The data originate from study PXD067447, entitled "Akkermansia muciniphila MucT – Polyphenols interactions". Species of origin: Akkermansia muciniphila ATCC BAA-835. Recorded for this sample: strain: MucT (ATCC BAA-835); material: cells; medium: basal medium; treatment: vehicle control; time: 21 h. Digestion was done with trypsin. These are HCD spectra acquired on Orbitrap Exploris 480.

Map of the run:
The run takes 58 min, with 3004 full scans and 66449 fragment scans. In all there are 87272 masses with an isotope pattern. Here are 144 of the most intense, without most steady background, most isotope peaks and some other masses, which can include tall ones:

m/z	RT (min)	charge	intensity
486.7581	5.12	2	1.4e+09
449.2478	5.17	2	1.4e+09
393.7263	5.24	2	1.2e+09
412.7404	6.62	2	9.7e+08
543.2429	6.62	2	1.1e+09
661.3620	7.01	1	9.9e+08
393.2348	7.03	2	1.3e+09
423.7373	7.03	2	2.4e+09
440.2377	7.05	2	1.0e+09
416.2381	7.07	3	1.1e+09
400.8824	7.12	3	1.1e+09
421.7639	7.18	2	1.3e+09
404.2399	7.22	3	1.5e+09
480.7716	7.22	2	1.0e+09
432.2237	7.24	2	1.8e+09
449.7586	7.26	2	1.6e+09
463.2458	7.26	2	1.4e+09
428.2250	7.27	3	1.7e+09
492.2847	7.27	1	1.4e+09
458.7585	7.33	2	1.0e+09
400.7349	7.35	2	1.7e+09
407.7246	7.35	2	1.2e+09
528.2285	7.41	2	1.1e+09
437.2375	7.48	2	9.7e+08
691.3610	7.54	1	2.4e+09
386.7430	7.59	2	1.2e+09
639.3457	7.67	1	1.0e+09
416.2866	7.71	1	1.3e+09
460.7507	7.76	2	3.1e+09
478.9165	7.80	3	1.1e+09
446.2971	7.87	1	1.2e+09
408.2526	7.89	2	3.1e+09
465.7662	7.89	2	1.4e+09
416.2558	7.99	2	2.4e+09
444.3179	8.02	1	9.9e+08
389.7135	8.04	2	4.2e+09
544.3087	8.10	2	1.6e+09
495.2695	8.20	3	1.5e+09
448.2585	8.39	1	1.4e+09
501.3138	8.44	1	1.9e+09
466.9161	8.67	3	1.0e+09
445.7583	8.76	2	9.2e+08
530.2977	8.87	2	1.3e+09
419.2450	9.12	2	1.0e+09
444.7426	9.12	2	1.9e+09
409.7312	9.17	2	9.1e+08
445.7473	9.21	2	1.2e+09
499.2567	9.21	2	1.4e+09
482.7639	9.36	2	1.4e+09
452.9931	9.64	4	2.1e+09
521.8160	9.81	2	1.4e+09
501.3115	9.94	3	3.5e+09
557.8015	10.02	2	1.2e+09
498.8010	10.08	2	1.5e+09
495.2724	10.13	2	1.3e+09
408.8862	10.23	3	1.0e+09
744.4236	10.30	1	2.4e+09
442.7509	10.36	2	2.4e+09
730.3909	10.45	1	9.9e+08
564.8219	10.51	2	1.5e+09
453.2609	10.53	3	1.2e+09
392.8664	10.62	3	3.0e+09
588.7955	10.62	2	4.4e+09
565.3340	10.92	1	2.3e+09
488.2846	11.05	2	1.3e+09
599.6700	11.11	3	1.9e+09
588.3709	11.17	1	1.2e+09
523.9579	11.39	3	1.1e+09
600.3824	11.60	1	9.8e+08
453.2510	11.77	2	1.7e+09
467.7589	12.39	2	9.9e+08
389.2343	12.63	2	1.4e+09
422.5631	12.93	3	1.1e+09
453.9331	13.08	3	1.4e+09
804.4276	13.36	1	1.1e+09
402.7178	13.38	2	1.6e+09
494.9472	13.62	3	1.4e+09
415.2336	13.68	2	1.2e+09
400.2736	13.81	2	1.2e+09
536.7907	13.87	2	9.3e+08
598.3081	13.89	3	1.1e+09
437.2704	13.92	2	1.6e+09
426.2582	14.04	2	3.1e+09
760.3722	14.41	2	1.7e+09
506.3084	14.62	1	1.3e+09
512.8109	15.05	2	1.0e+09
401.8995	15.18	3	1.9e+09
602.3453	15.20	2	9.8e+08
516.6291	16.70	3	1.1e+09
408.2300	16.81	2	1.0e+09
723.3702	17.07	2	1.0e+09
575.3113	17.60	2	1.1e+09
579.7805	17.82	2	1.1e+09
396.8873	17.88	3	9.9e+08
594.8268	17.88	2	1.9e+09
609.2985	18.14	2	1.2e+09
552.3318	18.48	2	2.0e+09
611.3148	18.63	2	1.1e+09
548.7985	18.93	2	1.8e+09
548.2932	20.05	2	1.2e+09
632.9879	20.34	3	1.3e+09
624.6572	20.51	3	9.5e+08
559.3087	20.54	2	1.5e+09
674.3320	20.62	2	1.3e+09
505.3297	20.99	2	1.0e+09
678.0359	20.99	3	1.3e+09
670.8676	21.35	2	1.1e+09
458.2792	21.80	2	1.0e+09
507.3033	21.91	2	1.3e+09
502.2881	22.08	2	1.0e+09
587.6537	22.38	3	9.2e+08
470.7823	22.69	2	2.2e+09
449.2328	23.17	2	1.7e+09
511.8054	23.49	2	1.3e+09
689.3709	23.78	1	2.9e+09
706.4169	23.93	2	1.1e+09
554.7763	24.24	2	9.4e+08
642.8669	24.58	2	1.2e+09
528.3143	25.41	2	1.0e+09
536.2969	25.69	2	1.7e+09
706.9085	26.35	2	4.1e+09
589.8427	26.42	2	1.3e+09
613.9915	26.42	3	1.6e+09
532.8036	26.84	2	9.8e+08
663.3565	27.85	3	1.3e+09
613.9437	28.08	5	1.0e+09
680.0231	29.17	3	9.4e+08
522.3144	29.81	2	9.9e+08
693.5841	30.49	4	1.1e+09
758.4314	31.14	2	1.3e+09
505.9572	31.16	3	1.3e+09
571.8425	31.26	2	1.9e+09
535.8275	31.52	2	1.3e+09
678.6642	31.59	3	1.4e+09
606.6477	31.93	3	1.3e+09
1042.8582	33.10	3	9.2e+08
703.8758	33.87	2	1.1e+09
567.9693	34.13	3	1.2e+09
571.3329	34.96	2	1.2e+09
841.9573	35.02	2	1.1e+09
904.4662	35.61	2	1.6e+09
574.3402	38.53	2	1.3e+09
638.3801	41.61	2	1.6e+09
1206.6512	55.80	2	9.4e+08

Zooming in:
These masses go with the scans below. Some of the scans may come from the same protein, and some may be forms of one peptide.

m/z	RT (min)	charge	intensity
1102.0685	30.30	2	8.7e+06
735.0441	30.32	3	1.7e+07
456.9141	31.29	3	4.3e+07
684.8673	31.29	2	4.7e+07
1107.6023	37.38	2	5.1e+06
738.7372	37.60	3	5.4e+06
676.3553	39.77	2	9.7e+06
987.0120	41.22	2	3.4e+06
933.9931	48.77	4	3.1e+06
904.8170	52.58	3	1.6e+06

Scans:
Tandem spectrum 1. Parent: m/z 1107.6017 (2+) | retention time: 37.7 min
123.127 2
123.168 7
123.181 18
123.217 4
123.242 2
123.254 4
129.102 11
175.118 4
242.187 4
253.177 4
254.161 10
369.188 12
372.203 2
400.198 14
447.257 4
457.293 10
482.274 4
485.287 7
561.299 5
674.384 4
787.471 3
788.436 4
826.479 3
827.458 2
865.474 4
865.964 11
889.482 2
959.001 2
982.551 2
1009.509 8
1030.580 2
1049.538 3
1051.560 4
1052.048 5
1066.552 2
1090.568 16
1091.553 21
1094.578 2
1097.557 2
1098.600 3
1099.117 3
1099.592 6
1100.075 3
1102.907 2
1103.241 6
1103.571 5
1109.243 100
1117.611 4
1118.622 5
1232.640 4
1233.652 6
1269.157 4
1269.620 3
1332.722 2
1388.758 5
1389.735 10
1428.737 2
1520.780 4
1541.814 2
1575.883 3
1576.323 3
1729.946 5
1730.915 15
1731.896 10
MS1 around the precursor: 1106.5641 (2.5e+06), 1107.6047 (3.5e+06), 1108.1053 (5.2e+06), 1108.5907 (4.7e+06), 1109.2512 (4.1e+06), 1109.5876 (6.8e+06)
Peptide call: IKGWPLMGVDSGSVILNGSGVK
Match confidence: 90%
Source protein: AsmA-like C-terminal domain-containing protein (Amuc_1639, B2UM15)
Peak labels: {"129.102": "y1-H2O", "242.187": "b2", "447.257": "y5", "457.293": "a4", "485.287": "b4", "561.299": "y6", "674.384": "y7", "787.471": "y8", "826.479": "b7", "827.458": "b16++", "865.474": "y18++", "982.551": "b9", "1030.580": "y11", "1098.600": "prec-H2O++", "1099.592": "y12-H2O", "1117.611": "y12", "1118.622": "y12 isotope", "1232.640": "y13", "1233.652": "y13 isotope", "1388.758": "y15", "1729.946": "y18"}

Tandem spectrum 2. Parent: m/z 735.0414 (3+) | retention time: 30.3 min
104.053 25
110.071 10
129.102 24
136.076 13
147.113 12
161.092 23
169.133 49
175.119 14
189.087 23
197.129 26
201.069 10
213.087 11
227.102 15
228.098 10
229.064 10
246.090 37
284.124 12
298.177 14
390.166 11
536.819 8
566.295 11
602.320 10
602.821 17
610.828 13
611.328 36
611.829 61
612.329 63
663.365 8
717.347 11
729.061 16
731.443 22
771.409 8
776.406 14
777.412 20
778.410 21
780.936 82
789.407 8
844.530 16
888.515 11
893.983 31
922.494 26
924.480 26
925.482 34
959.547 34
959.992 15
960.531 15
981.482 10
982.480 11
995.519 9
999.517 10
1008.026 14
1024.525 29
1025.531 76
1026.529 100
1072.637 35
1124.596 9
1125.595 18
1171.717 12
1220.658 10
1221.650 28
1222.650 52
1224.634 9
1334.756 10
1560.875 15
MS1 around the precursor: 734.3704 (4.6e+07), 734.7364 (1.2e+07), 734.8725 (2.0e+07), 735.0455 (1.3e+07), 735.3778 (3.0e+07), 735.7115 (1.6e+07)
Peptide call: TSGNGPEPEYVLDLSQQKLK
Match confidence: 90%
Source protein: AsmA-like C-terminal domain-containing protein (Amuc_1639, B2UM15)
Peak labels: {"129.102": "y1-H2O", "136.076": "imm Y", "147.113": "y1", "161.092": "a2", "189.087": "b2", "228.098": "b3-H2O", "284.124": "GPE internal", "390.166": "PEY internal", "536.819": "y9++", "602.320": "PEYVL internal", "717.347": "PEYVLD internal", "731.443": "y6", "780.936": "y13++", "844.530": "y7", "893.983": "y15++", "922.494": "y16++", "959.547": "y8", "999.517": "y18-NH3++", "1008.026": "y18++", "1072.637": "y9", "1171.717": "y10", "1334.756": "y11", "1560.875": "y13"}

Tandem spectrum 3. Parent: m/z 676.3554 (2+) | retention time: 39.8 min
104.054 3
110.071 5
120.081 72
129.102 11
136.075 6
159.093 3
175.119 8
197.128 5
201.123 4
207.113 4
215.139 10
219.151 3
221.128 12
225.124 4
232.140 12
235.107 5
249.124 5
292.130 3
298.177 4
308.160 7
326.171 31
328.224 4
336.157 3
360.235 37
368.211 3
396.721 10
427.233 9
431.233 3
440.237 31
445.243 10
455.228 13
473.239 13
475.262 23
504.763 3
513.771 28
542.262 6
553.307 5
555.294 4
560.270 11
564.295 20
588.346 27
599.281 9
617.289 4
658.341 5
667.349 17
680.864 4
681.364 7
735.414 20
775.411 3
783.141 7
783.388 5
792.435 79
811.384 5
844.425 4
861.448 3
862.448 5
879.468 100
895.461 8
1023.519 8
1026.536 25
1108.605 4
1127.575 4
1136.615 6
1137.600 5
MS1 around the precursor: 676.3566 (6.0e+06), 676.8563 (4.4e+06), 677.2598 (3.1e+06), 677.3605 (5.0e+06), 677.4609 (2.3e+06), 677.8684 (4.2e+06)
Peptide call: (-17.03)-QLTFSGFLDKGR
Match confidence: 99%
Source protein: AsmA-like C-terminal domain-containing protein (Amuc_1639, B2UM15)
Peak labels: {"120.081": "imm F", "175.119": "y1", "197.128": "a2", "207.113": "b2-H2O", "215.139": "LT internal", "221.128": "TF-CO internal", "225.124": "b2", "232.140": "y2", "235.107": "FS internal", "249.124": "TF internal", "292.130": "FSG internal", "298.177": "a3", "308.160": "b3-H2O", "326.171": "b3", "336.157": "TFS internal", "360.235": "y3", "368.211": "y6++", "396.721": "y7++", "431.233": "y8-H2O++", "440.237": "y8++", "445.243": "a4", "455.228": "b4-H2O", "473.239": "b4", "475.262": "y4", "504.763": "y9-H2O++", "513.771": "y9++", "542.262": "b5-H2O", "555.294": "y10-H2O++", "560.270": "b5", "564.295": "y10++", "588.346": "y5", "599.281": "b6-H2O", "617.289": "b6", "667.349": "prec-H2O++", "735.414": "y6", "775.411": "y7-NH3", "792.435": "y7", "862.448": "y8-NH3", "879.468": "y8", "1026.536": "y9", "1127.575": "y10"}

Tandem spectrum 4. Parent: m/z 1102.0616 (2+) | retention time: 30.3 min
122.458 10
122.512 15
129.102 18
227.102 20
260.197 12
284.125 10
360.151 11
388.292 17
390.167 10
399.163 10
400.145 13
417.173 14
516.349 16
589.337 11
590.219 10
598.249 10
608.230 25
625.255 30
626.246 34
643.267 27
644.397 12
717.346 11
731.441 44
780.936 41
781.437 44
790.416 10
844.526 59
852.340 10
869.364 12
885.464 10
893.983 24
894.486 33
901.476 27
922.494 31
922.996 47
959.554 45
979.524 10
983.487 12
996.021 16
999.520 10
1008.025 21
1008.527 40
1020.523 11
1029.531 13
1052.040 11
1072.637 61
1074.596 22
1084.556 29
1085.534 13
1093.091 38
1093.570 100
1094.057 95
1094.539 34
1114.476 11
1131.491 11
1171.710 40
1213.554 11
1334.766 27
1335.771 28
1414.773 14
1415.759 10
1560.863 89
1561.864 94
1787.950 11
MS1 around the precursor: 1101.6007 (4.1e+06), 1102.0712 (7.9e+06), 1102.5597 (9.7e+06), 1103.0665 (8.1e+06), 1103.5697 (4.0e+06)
The same neutral mass as scan 2, in a different charge state and at about the same time. The peaks in common include scan 2's y9, y10, y11, y13, y13++, y15++, y16++ and y18++.
Peptide call: TSGNGPEPEYVLDLSQQKLK
Match confidence: 99%
Source protein: AsmA-like C-terminal domain-containing protein (Amuc_1639, B2UM15)
Peak labels: {"129.102": "y1-H2O", "227.102": "PE internal", "260.197": "y2", "284.125": "GPE internal", "360.151": "b4", "388.292": "y3", "390.167": "PEY internal", "399.163": "b5-H2O", "400.145": "b5-NH3", "417.173": "b5", "516.349": "y4", "625.255": "b7-H2O", "626.246": "b7-NH3", "643.267": "b7", "717.346": "PEYVLD internal", "731.441": "y6", "780.936": "y13++", "781.437": "y13++ isotope", "844.526": "y7", "852.340": "b9-NH3", "869.364": "b9", "885.464": "y15-NH3++", "893.983": "y15++", "894.486": "y15++ isotope", "922.494": "y16++", "922.996": "y16++ isotope", "959.554": "y8", "979.524": "y17++", "999.520": "y18-NH3++", "1008.025": "y18++", "1008.527": "y18++ isotope", "1072.637": "y9", "1114.476": "b11-NH3", "1131.491": "b11", "1171.710": "y10", "1334.766": "y11", "1335.771": "y11 isotope", "1560.863": "y13", "1561.864": "y13 isotope"}

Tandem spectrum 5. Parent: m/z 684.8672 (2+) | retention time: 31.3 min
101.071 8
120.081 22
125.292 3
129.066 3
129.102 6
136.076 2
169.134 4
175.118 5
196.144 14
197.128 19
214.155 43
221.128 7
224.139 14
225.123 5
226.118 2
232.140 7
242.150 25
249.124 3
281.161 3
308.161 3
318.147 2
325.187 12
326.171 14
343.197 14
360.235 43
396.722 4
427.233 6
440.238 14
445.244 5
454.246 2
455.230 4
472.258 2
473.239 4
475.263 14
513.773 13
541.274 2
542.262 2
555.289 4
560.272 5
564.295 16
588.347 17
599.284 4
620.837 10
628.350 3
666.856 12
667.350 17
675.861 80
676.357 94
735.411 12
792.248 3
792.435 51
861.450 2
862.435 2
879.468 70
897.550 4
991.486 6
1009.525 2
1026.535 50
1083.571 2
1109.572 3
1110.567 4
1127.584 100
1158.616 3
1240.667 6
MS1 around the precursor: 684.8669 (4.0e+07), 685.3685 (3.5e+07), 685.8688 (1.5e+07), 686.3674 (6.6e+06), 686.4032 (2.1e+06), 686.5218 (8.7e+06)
Against scan 3, the neutral mass is about 17.02 Da heavier. The peaks in common include that scan's y7, y7++, y8, y8++, y9, y9++, y10 and y10++. Shifted by that mass: scan 3's b2 to 242.150, b3 to 343.197.
Peptide call: QLTFSGFLDKGR
Match confidence: 99%
Source protein: AsmA-like C-terminal domain-containing protein (Amuc_1639, B2UM15)
Peak labels: {"101.071": "a1", "120.081": "imm F", "175.118": "y1", "214.155": "a2", "221.128": "TF-CO internal", "224.139": "b2-H2O", "225.123": "b2-NH3", "232.140": "y2", "242.150": "b2", "249.124": "TF internal", "325.187": "b3-H2O", "326.171": "b3-NH3", "343.197": "b3", "360.235": "y3", "396.722": "y7++", "440.238": "y8++", "472.258": "b4-H2O", "473.239": "b4-NH3", "475.263": "y4", "513.773": "y9++", "555.289": "y10-H2O++", "560.272": "b5-NH3", "564.295": "y10++", "588.347": "y5", "620.837": "y11++", "675.861": "prec-H2O++", "676.357": "prec-NH3++", "735.411": "y6", "792.435": "y7", "861.450": "y8-H2O", "862.435": "y8-NH3", "879.468": "y8", "991.486": "b9-H2O", "1026.535": "y9", "1109.572": "y10-H2O", "1110.567": "y10-NH3", "1127.584": "y10", "1240.667": "y11"}

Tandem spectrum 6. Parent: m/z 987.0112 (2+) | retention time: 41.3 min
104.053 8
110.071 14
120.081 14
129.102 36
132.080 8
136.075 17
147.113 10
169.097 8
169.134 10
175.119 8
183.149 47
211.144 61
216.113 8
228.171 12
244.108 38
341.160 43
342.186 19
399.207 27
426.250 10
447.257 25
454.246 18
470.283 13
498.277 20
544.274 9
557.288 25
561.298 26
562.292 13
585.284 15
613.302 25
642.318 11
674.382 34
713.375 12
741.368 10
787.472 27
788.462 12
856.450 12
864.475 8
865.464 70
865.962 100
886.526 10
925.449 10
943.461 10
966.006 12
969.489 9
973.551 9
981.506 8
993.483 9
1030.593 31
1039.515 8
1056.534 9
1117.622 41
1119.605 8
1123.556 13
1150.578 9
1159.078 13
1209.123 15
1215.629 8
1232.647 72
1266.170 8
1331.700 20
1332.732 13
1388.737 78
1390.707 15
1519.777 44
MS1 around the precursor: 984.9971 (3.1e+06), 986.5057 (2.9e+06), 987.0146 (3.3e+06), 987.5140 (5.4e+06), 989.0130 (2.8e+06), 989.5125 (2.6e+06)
Compared with scan 1, this peptide measures about 241.18 Da lighter. The peaks in common include scan 1's y6, y7, y8, y11, y12, y13, y15 and y18++. Moved by the same mass: scan 1's b4 to 244.108 (b2 here), b7 to 585.284 (b5 here), b9 to 741.368 (b7 here).
Peptide call: GWPLMGVDSGSVILNGSGVK
Match confidence: 99%
Source protein: AsmA-like C-terminal domain-containing protein (Amuc_1639, B2UM15)
Peak labels: {"104.053": "imm M", "129.102": "y1-H2O", "147.113": "y1", "183.149": "PL-CO internal", "211.144": "PL internal", "216.113": "a2", "228.171": "y2-H2O", "244.108": "b2", "341.160": "b3", "342.186": "PLM internal", "399.207": "PLMG internal", "426.250": "a4", "447.257": "y5", "454.246": "b4", "498.277": "PLMGV internal", "544.274": "y6-NH3", "557.288": "a5", "561.298": "y6", "585.284": "b5", "613.302": "PLMGVD internal", "674.382": "y7", "713.375": "a7", "741.368": "b7", "787.472": "y8", "856.450": "y18-H2O++", "865.464": "y18++", "865.962": "y18++ isotope", "886.526": "y9", "1030.593": "y11", "1117.622": "y12", "1215.629": "y13-NH3", "1232.647": "y13", "1331.700": "y14", "1388.737": "y15", "1519.777": "y16"}

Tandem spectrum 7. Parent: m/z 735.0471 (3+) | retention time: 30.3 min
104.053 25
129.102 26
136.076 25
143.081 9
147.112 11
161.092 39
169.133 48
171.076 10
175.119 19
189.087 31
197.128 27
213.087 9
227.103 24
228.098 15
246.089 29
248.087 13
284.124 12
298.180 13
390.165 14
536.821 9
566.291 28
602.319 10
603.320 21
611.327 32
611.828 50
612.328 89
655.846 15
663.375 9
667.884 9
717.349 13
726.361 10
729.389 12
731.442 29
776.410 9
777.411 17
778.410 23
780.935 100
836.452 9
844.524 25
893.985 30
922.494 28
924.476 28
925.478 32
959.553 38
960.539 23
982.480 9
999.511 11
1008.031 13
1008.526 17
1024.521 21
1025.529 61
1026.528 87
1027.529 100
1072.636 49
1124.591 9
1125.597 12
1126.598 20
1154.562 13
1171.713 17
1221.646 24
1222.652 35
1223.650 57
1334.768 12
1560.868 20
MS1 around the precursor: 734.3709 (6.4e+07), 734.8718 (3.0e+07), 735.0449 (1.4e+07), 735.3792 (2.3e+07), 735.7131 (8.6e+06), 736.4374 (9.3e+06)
Same neutral mass as scan 4, in a different charge state and at about the same time. Shared peaks include scan 4's y9, y10, y11, y13, y13++, y15++, y16++ and y18++.
Peptide call: TSGNGPEPEYVLDLSQQKLK
Match confidence: 99%
Source protein: AsmA-like C-terminal domain-containing protein (Amuc_1639, B2UM15)
Peak labels: {"129.102": "y1-H2O", "136.076": "imm Y", "147.112": "y1", "161.092": "a2", "171.076": "b2-H2O", "189.087": "b2", "228.098": "b3-H2O", "284.124": "GPE internal", "390.165": "PEY internal", "536.821": "y9++", "602.319": "PEYVL internal", "667.884": "y11++", "717.349": "PEYVLD internal", "731.442": "y6", "780.935": "y13++", "836.452": "y14-H2O++", "844.524": "y7", "893.985": "y15++", "922.494": "y16++", "959.553": "y8", "999.511": "y18-NH3++", "1008.031": "y18++", "1008.526": "y18++ isotope", "1072.636": "y9", "1171.713": "y10", "1334.768": "y11", "1560.868": "y13"}

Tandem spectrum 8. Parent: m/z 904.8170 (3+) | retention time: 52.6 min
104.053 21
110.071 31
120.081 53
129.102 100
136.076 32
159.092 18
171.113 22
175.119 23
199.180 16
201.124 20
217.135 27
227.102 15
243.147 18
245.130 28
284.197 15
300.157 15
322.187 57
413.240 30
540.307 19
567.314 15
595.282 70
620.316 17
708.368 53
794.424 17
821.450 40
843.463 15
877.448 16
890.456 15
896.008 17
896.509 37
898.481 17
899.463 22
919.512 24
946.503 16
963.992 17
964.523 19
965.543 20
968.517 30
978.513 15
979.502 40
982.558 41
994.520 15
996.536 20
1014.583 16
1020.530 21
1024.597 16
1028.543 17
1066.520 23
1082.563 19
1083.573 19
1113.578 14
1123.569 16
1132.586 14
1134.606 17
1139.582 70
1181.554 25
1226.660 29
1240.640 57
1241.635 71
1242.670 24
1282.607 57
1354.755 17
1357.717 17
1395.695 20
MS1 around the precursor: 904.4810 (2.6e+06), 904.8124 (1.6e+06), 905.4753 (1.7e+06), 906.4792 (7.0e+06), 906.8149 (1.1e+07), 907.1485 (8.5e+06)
Peptide call: LLNKPTDLSPFMITGNFLLGTDFR at M+2
Match confidence: 99%
Source protein: AsmA-like C-terminal domain-containing protein (Amuc_1639, B2UM15)
Peak labels: {"104.053": "imm M", "120.081": "imm F", "175.119": "y1", "199.180": "a2", "284.197": "LLG internal", "322.187": "y2", "540.307": "b10++", "595.282": "y5", "708.368": "y6", "821.450": "y7", "968.517": "y8", "982.558": "b9", "1082.563": "y9", "1083.573": "y9 isotope", "1139.582": "y10", "1240.640": "y11", "1241.635": "y11 isotope", "1357.717": "b12"}

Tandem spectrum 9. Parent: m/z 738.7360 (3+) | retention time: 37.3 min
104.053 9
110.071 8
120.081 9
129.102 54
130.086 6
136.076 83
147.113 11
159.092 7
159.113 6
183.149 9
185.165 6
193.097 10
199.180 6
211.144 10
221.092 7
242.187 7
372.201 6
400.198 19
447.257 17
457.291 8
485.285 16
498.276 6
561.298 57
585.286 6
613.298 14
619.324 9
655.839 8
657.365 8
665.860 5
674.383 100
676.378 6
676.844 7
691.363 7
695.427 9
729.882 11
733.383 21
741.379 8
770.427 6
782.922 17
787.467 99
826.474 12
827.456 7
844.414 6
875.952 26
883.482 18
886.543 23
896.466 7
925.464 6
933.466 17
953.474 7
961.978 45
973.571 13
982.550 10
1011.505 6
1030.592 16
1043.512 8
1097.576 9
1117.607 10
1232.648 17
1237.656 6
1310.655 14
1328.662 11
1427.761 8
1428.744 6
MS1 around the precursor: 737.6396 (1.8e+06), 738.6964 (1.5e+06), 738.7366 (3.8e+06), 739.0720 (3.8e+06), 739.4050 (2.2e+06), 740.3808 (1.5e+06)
Same neutral mass as scan 1, at another charge and at about the same time. Shared peaks include scan 1's b16++, y5, y6, y7, y8, y11, y12 and y13.
Peptide call: IKGWPLMGVDSGSVILNGSGVK
Match confidence: 99%
Source protein: AsmA-like C-terminal domain-containing protein (Amuc_1639, B2UM15)
Peak labels: {"104.053": "imm M", "129.102": "y1-H2O", "130.086": "y1-NH3", "147.113": "y1", "159.092": "imm W", "183.149": "PL-CO internal", "211.144": "PL internal", "242.187": "b2", "372.201": "KGW internal", "447.257": "y5", "457.291": "a4", "485.285": "b4", "498.276": "PLMGV internal", "561.298": "y6", "613.298": "PLMGVD internal", "655.839": "b13-H2O++", "657.365": "y7-NH3", "674.383": "y7", "695.427": "b6", "770.427": "y8-NH3", "787.467": "y8", "826.474": "b7", "827.456": "b16++", "875.952": "b17-NH3++", "883.482": "b8", "886.543": "y9", "973.571": "y10", "982.550": "b9", "1030.592": "y11", "1097.576": "b10", "1117.607": "y12", "1232.648": "y13", "1310.655": "b13-H2O", "1328.662": "b13", "1427.761": "b14"}

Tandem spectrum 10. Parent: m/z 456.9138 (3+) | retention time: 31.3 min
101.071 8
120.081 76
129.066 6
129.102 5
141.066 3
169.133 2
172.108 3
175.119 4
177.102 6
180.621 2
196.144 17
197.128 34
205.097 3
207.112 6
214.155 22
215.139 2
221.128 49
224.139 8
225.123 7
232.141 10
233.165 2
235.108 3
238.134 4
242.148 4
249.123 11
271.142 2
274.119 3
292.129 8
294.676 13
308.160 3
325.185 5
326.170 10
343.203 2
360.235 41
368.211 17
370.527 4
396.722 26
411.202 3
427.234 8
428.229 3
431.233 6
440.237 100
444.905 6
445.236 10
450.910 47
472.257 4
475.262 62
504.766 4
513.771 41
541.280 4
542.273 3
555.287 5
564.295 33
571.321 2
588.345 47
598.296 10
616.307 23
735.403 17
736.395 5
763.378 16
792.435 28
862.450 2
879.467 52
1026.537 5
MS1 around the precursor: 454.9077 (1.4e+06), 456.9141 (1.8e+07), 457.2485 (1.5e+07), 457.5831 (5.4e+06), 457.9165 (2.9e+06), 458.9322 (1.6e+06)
The same neutral mass as scan 5, at another charge and at about the same time. The peaks in common include that scan's y5, y7, y7++, y8, y8++, y9, y9++ and y10++.
Peptide call: QLTFSGFLDKGR
Match confidence: 99%
Source protein: AsmA-like C-terminal domain-containing protein (Amuc_1639, B2UM15)
Peak labels: {"101.071": "a1", "120.081": "imm F", "172.108": "y3-NH3++", "175.119": "y1", "177.102": "GF-CO internal", "180.621": "y3++", "197.128": "LT-H2O internal", "205.097": "GF internal", "207.112": "FS-CO internal", "214.155": "a2", "215.139": "LT internal", "221.128": "TF-CO internal", "224.139": "b2-H2O", "225.123": "b2-NH3", "232.141": "y2", "235.108": "FS internal", "238.134": "y4++", "242.148": "b2", "249.123": "TF internal", "274.119": "FSG-H2O internal", "292.129": "FSG internal", "294.676": "y5++", "325.185": "b3-H2O", "326.170": "b3-NH3", "360.235": "y3", "368.211": "y6++", "396.722": "y7++", "431.233": "y8-H2O++", "440.237": "y8++", "450.910": "prec-H2O+++", "472.257": "b4-H2O", "475.262": "y4", "504.766": "y9-H2O++", "513.771": "y9++", "555.287": "y10-H2O++", "564.295": "y10++", "571.321": "y5-NH3", "588.345": "y5", "616.307": "b6-H2O", "763.378": "b7-H2O", "792.435": "y7", "879.467": "y8", "1026.537": "y9"}

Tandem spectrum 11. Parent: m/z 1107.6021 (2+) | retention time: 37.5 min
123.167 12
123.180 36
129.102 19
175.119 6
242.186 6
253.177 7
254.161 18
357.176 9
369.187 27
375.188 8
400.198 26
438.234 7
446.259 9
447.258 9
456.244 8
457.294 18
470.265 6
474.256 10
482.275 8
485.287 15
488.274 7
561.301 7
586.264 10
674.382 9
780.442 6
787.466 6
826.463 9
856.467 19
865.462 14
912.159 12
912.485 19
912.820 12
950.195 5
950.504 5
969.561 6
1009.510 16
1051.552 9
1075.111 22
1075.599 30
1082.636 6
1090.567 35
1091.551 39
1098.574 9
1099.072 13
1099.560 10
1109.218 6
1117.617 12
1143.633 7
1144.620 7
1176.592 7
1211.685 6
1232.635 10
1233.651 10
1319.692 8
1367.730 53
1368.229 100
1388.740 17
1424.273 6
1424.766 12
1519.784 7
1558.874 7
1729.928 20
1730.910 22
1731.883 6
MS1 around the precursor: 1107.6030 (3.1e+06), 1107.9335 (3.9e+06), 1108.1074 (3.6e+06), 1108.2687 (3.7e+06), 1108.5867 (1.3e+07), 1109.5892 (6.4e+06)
Same precursor as scan 1 and at about the same time. The peaks in common include scan 1's y6, y7, y8, y12, y13, y15, y18 and y18++.
Peptide call: IKGWPLMGVDSGSVILNGSGVK
Match confidence: 90%
Source protein: AsmA-like C-terminal domain-containing protein (Amuc_1639, B2UM15)
Peak labels: {"129.102": "y1-H2O", "242.186": "b2", "447.258": "y5", "457.294": "a4", "485.287": "b4", "561.301": "y6", "674.382": "y7", "787.466": "y8", "826.463": "b7", "856.467": "y18-H2O++", "865.462": "y18++", "1099.072": "prec-NH3++", "1117.617": "y12", "1232.635": "y13", "1388.740": "y15", "1519.784": "y16", "1729.928": "y18"}

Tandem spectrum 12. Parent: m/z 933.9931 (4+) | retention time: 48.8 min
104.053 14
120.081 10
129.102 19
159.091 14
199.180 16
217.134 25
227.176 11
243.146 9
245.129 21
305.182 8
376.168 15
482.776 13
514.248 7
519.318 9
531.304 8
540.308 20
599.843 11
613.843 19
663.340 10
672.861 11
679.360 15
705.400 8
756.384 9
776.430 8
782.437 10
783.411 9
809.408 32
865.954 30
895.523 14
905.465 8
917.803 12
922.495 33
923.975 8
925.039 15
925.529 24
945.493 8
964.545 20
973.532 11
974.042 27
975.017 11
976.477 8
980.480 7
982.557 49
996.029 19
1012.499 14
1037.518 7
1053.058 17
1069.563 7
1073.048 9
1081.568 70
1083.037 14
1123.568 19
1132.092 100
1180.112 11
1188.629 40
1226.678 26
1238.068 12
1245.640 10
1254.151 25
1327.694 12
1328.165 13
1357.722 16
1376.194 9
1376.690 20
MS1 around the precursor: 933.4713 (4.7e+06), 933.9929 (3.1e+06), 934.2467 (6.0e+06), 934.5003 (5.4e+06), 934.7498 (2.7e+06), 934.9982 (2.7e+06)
Peptide call: LLNKPTDLSPFMITGNFLLGTDFRHQAWTLTGK
Match confidence: 99%
Source protein: AsmA-like C-terminal domain-containing protein (Amuc_1639, B2UM15)
Peak labels: {"104.053": "imm M", "120.081": "imm F", "129.102": "y1-H2O", "159.091": "imm W", "199.180": "a2", "217.134": "PF-CO internal", "227.176": "b2", "243.146": "NK internal", "245.129": "PF internal", "305.182": "y3", "376.168": "PFM internal", "482.776": "b9-H2O++", "514.248": "PTDLS internal", "519.318": "y5", "531.304": "b10-H2O++", "540.308": "b10++", "613.843": "b11++", "672.861": "y11++", "679.360": "b12++", "705.400": "y6", "776.430": "y7", "782.437": "b7", "809.408": "y14++", "865.954": "y15++", "895.523": "b8", "917.803": "y24+++", "922.495": "y16++", "945.493": "b17++", "964.545": "b9-H2O", "982.557": "b9", "996.029": "y17++", "1053.058": "y18++", "1073.048": "y19-NH3++", "1081.568": "y19++", "1123.568": "y20-NH3++", "1132.092": "y20++", "1180.112": "y21-NH3++", "1188.629": "y21++", "1226.678": "b11", "1245.640": "y22-NH3++", "1254.151": "y22++", "1327.694": "y23++", "1357.722": "b12", "1376.194": "y24++", "1376.690": "y24++ isotope"}

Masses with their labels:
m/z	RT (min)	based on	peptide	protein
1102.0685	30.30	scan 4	TSGNGPEPEYVLDLSQQKLK	AsmA-like C-terminal domain-containing protein (B2UM15)
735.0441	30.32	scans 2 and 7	TSGNGPEPEYVLDLSQQKLK	AsmA-like C-terminal domain-containing protein (B2UM15)
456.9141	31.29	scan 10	QLTFSGFLDKGR	AsmA-like C-terminal domain-containing protein (B2UM15)
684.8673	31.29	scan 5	QLTFSGFLDKGR	AsmA-like C-terminal domain-containing protein (B2UM15)
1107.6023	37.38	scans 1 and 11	IKGWPLMGVDSGSVILNGSGVK	AsmA-like C-terminal domain-containing protein (B2UM15)
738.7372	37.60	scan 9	IKGWPLMGVDSGSVILNGSGVK	AsmA-like C-terminal domain-containing protein (B2UM15)
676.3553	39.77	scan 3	(-17.03)-QLTFSGFLDKGR	AsmA-like C-terminal domain-containing protein (B2UM15)
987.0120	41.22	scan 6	GWPLMGVDSGSVILNGSGVK	AsmA-like C-terminal domain-containing protein (B2UM15)
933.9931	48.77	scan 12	LLNKPTDLSPFMITGNFLLGTDFRHQAWTLTGK	AsmA-like C-terminal domain-containing protein (B2UM15)
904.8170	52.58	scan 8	LLNKPTDLSPFMITGNFLLGTDFR at M+2	AsmA-like C-terminal domain-containing protein (B2UM15)

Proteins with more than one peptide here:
- Scans 1, 2, 3, 4, 5, 6, 7, 8, 9, 10, 11 and 12: 6 peptides of AsmA-like C-terminal domain-containing protein (Amuc_1639, B2UM15). These scans cover residues 222-308 of its 527 residues.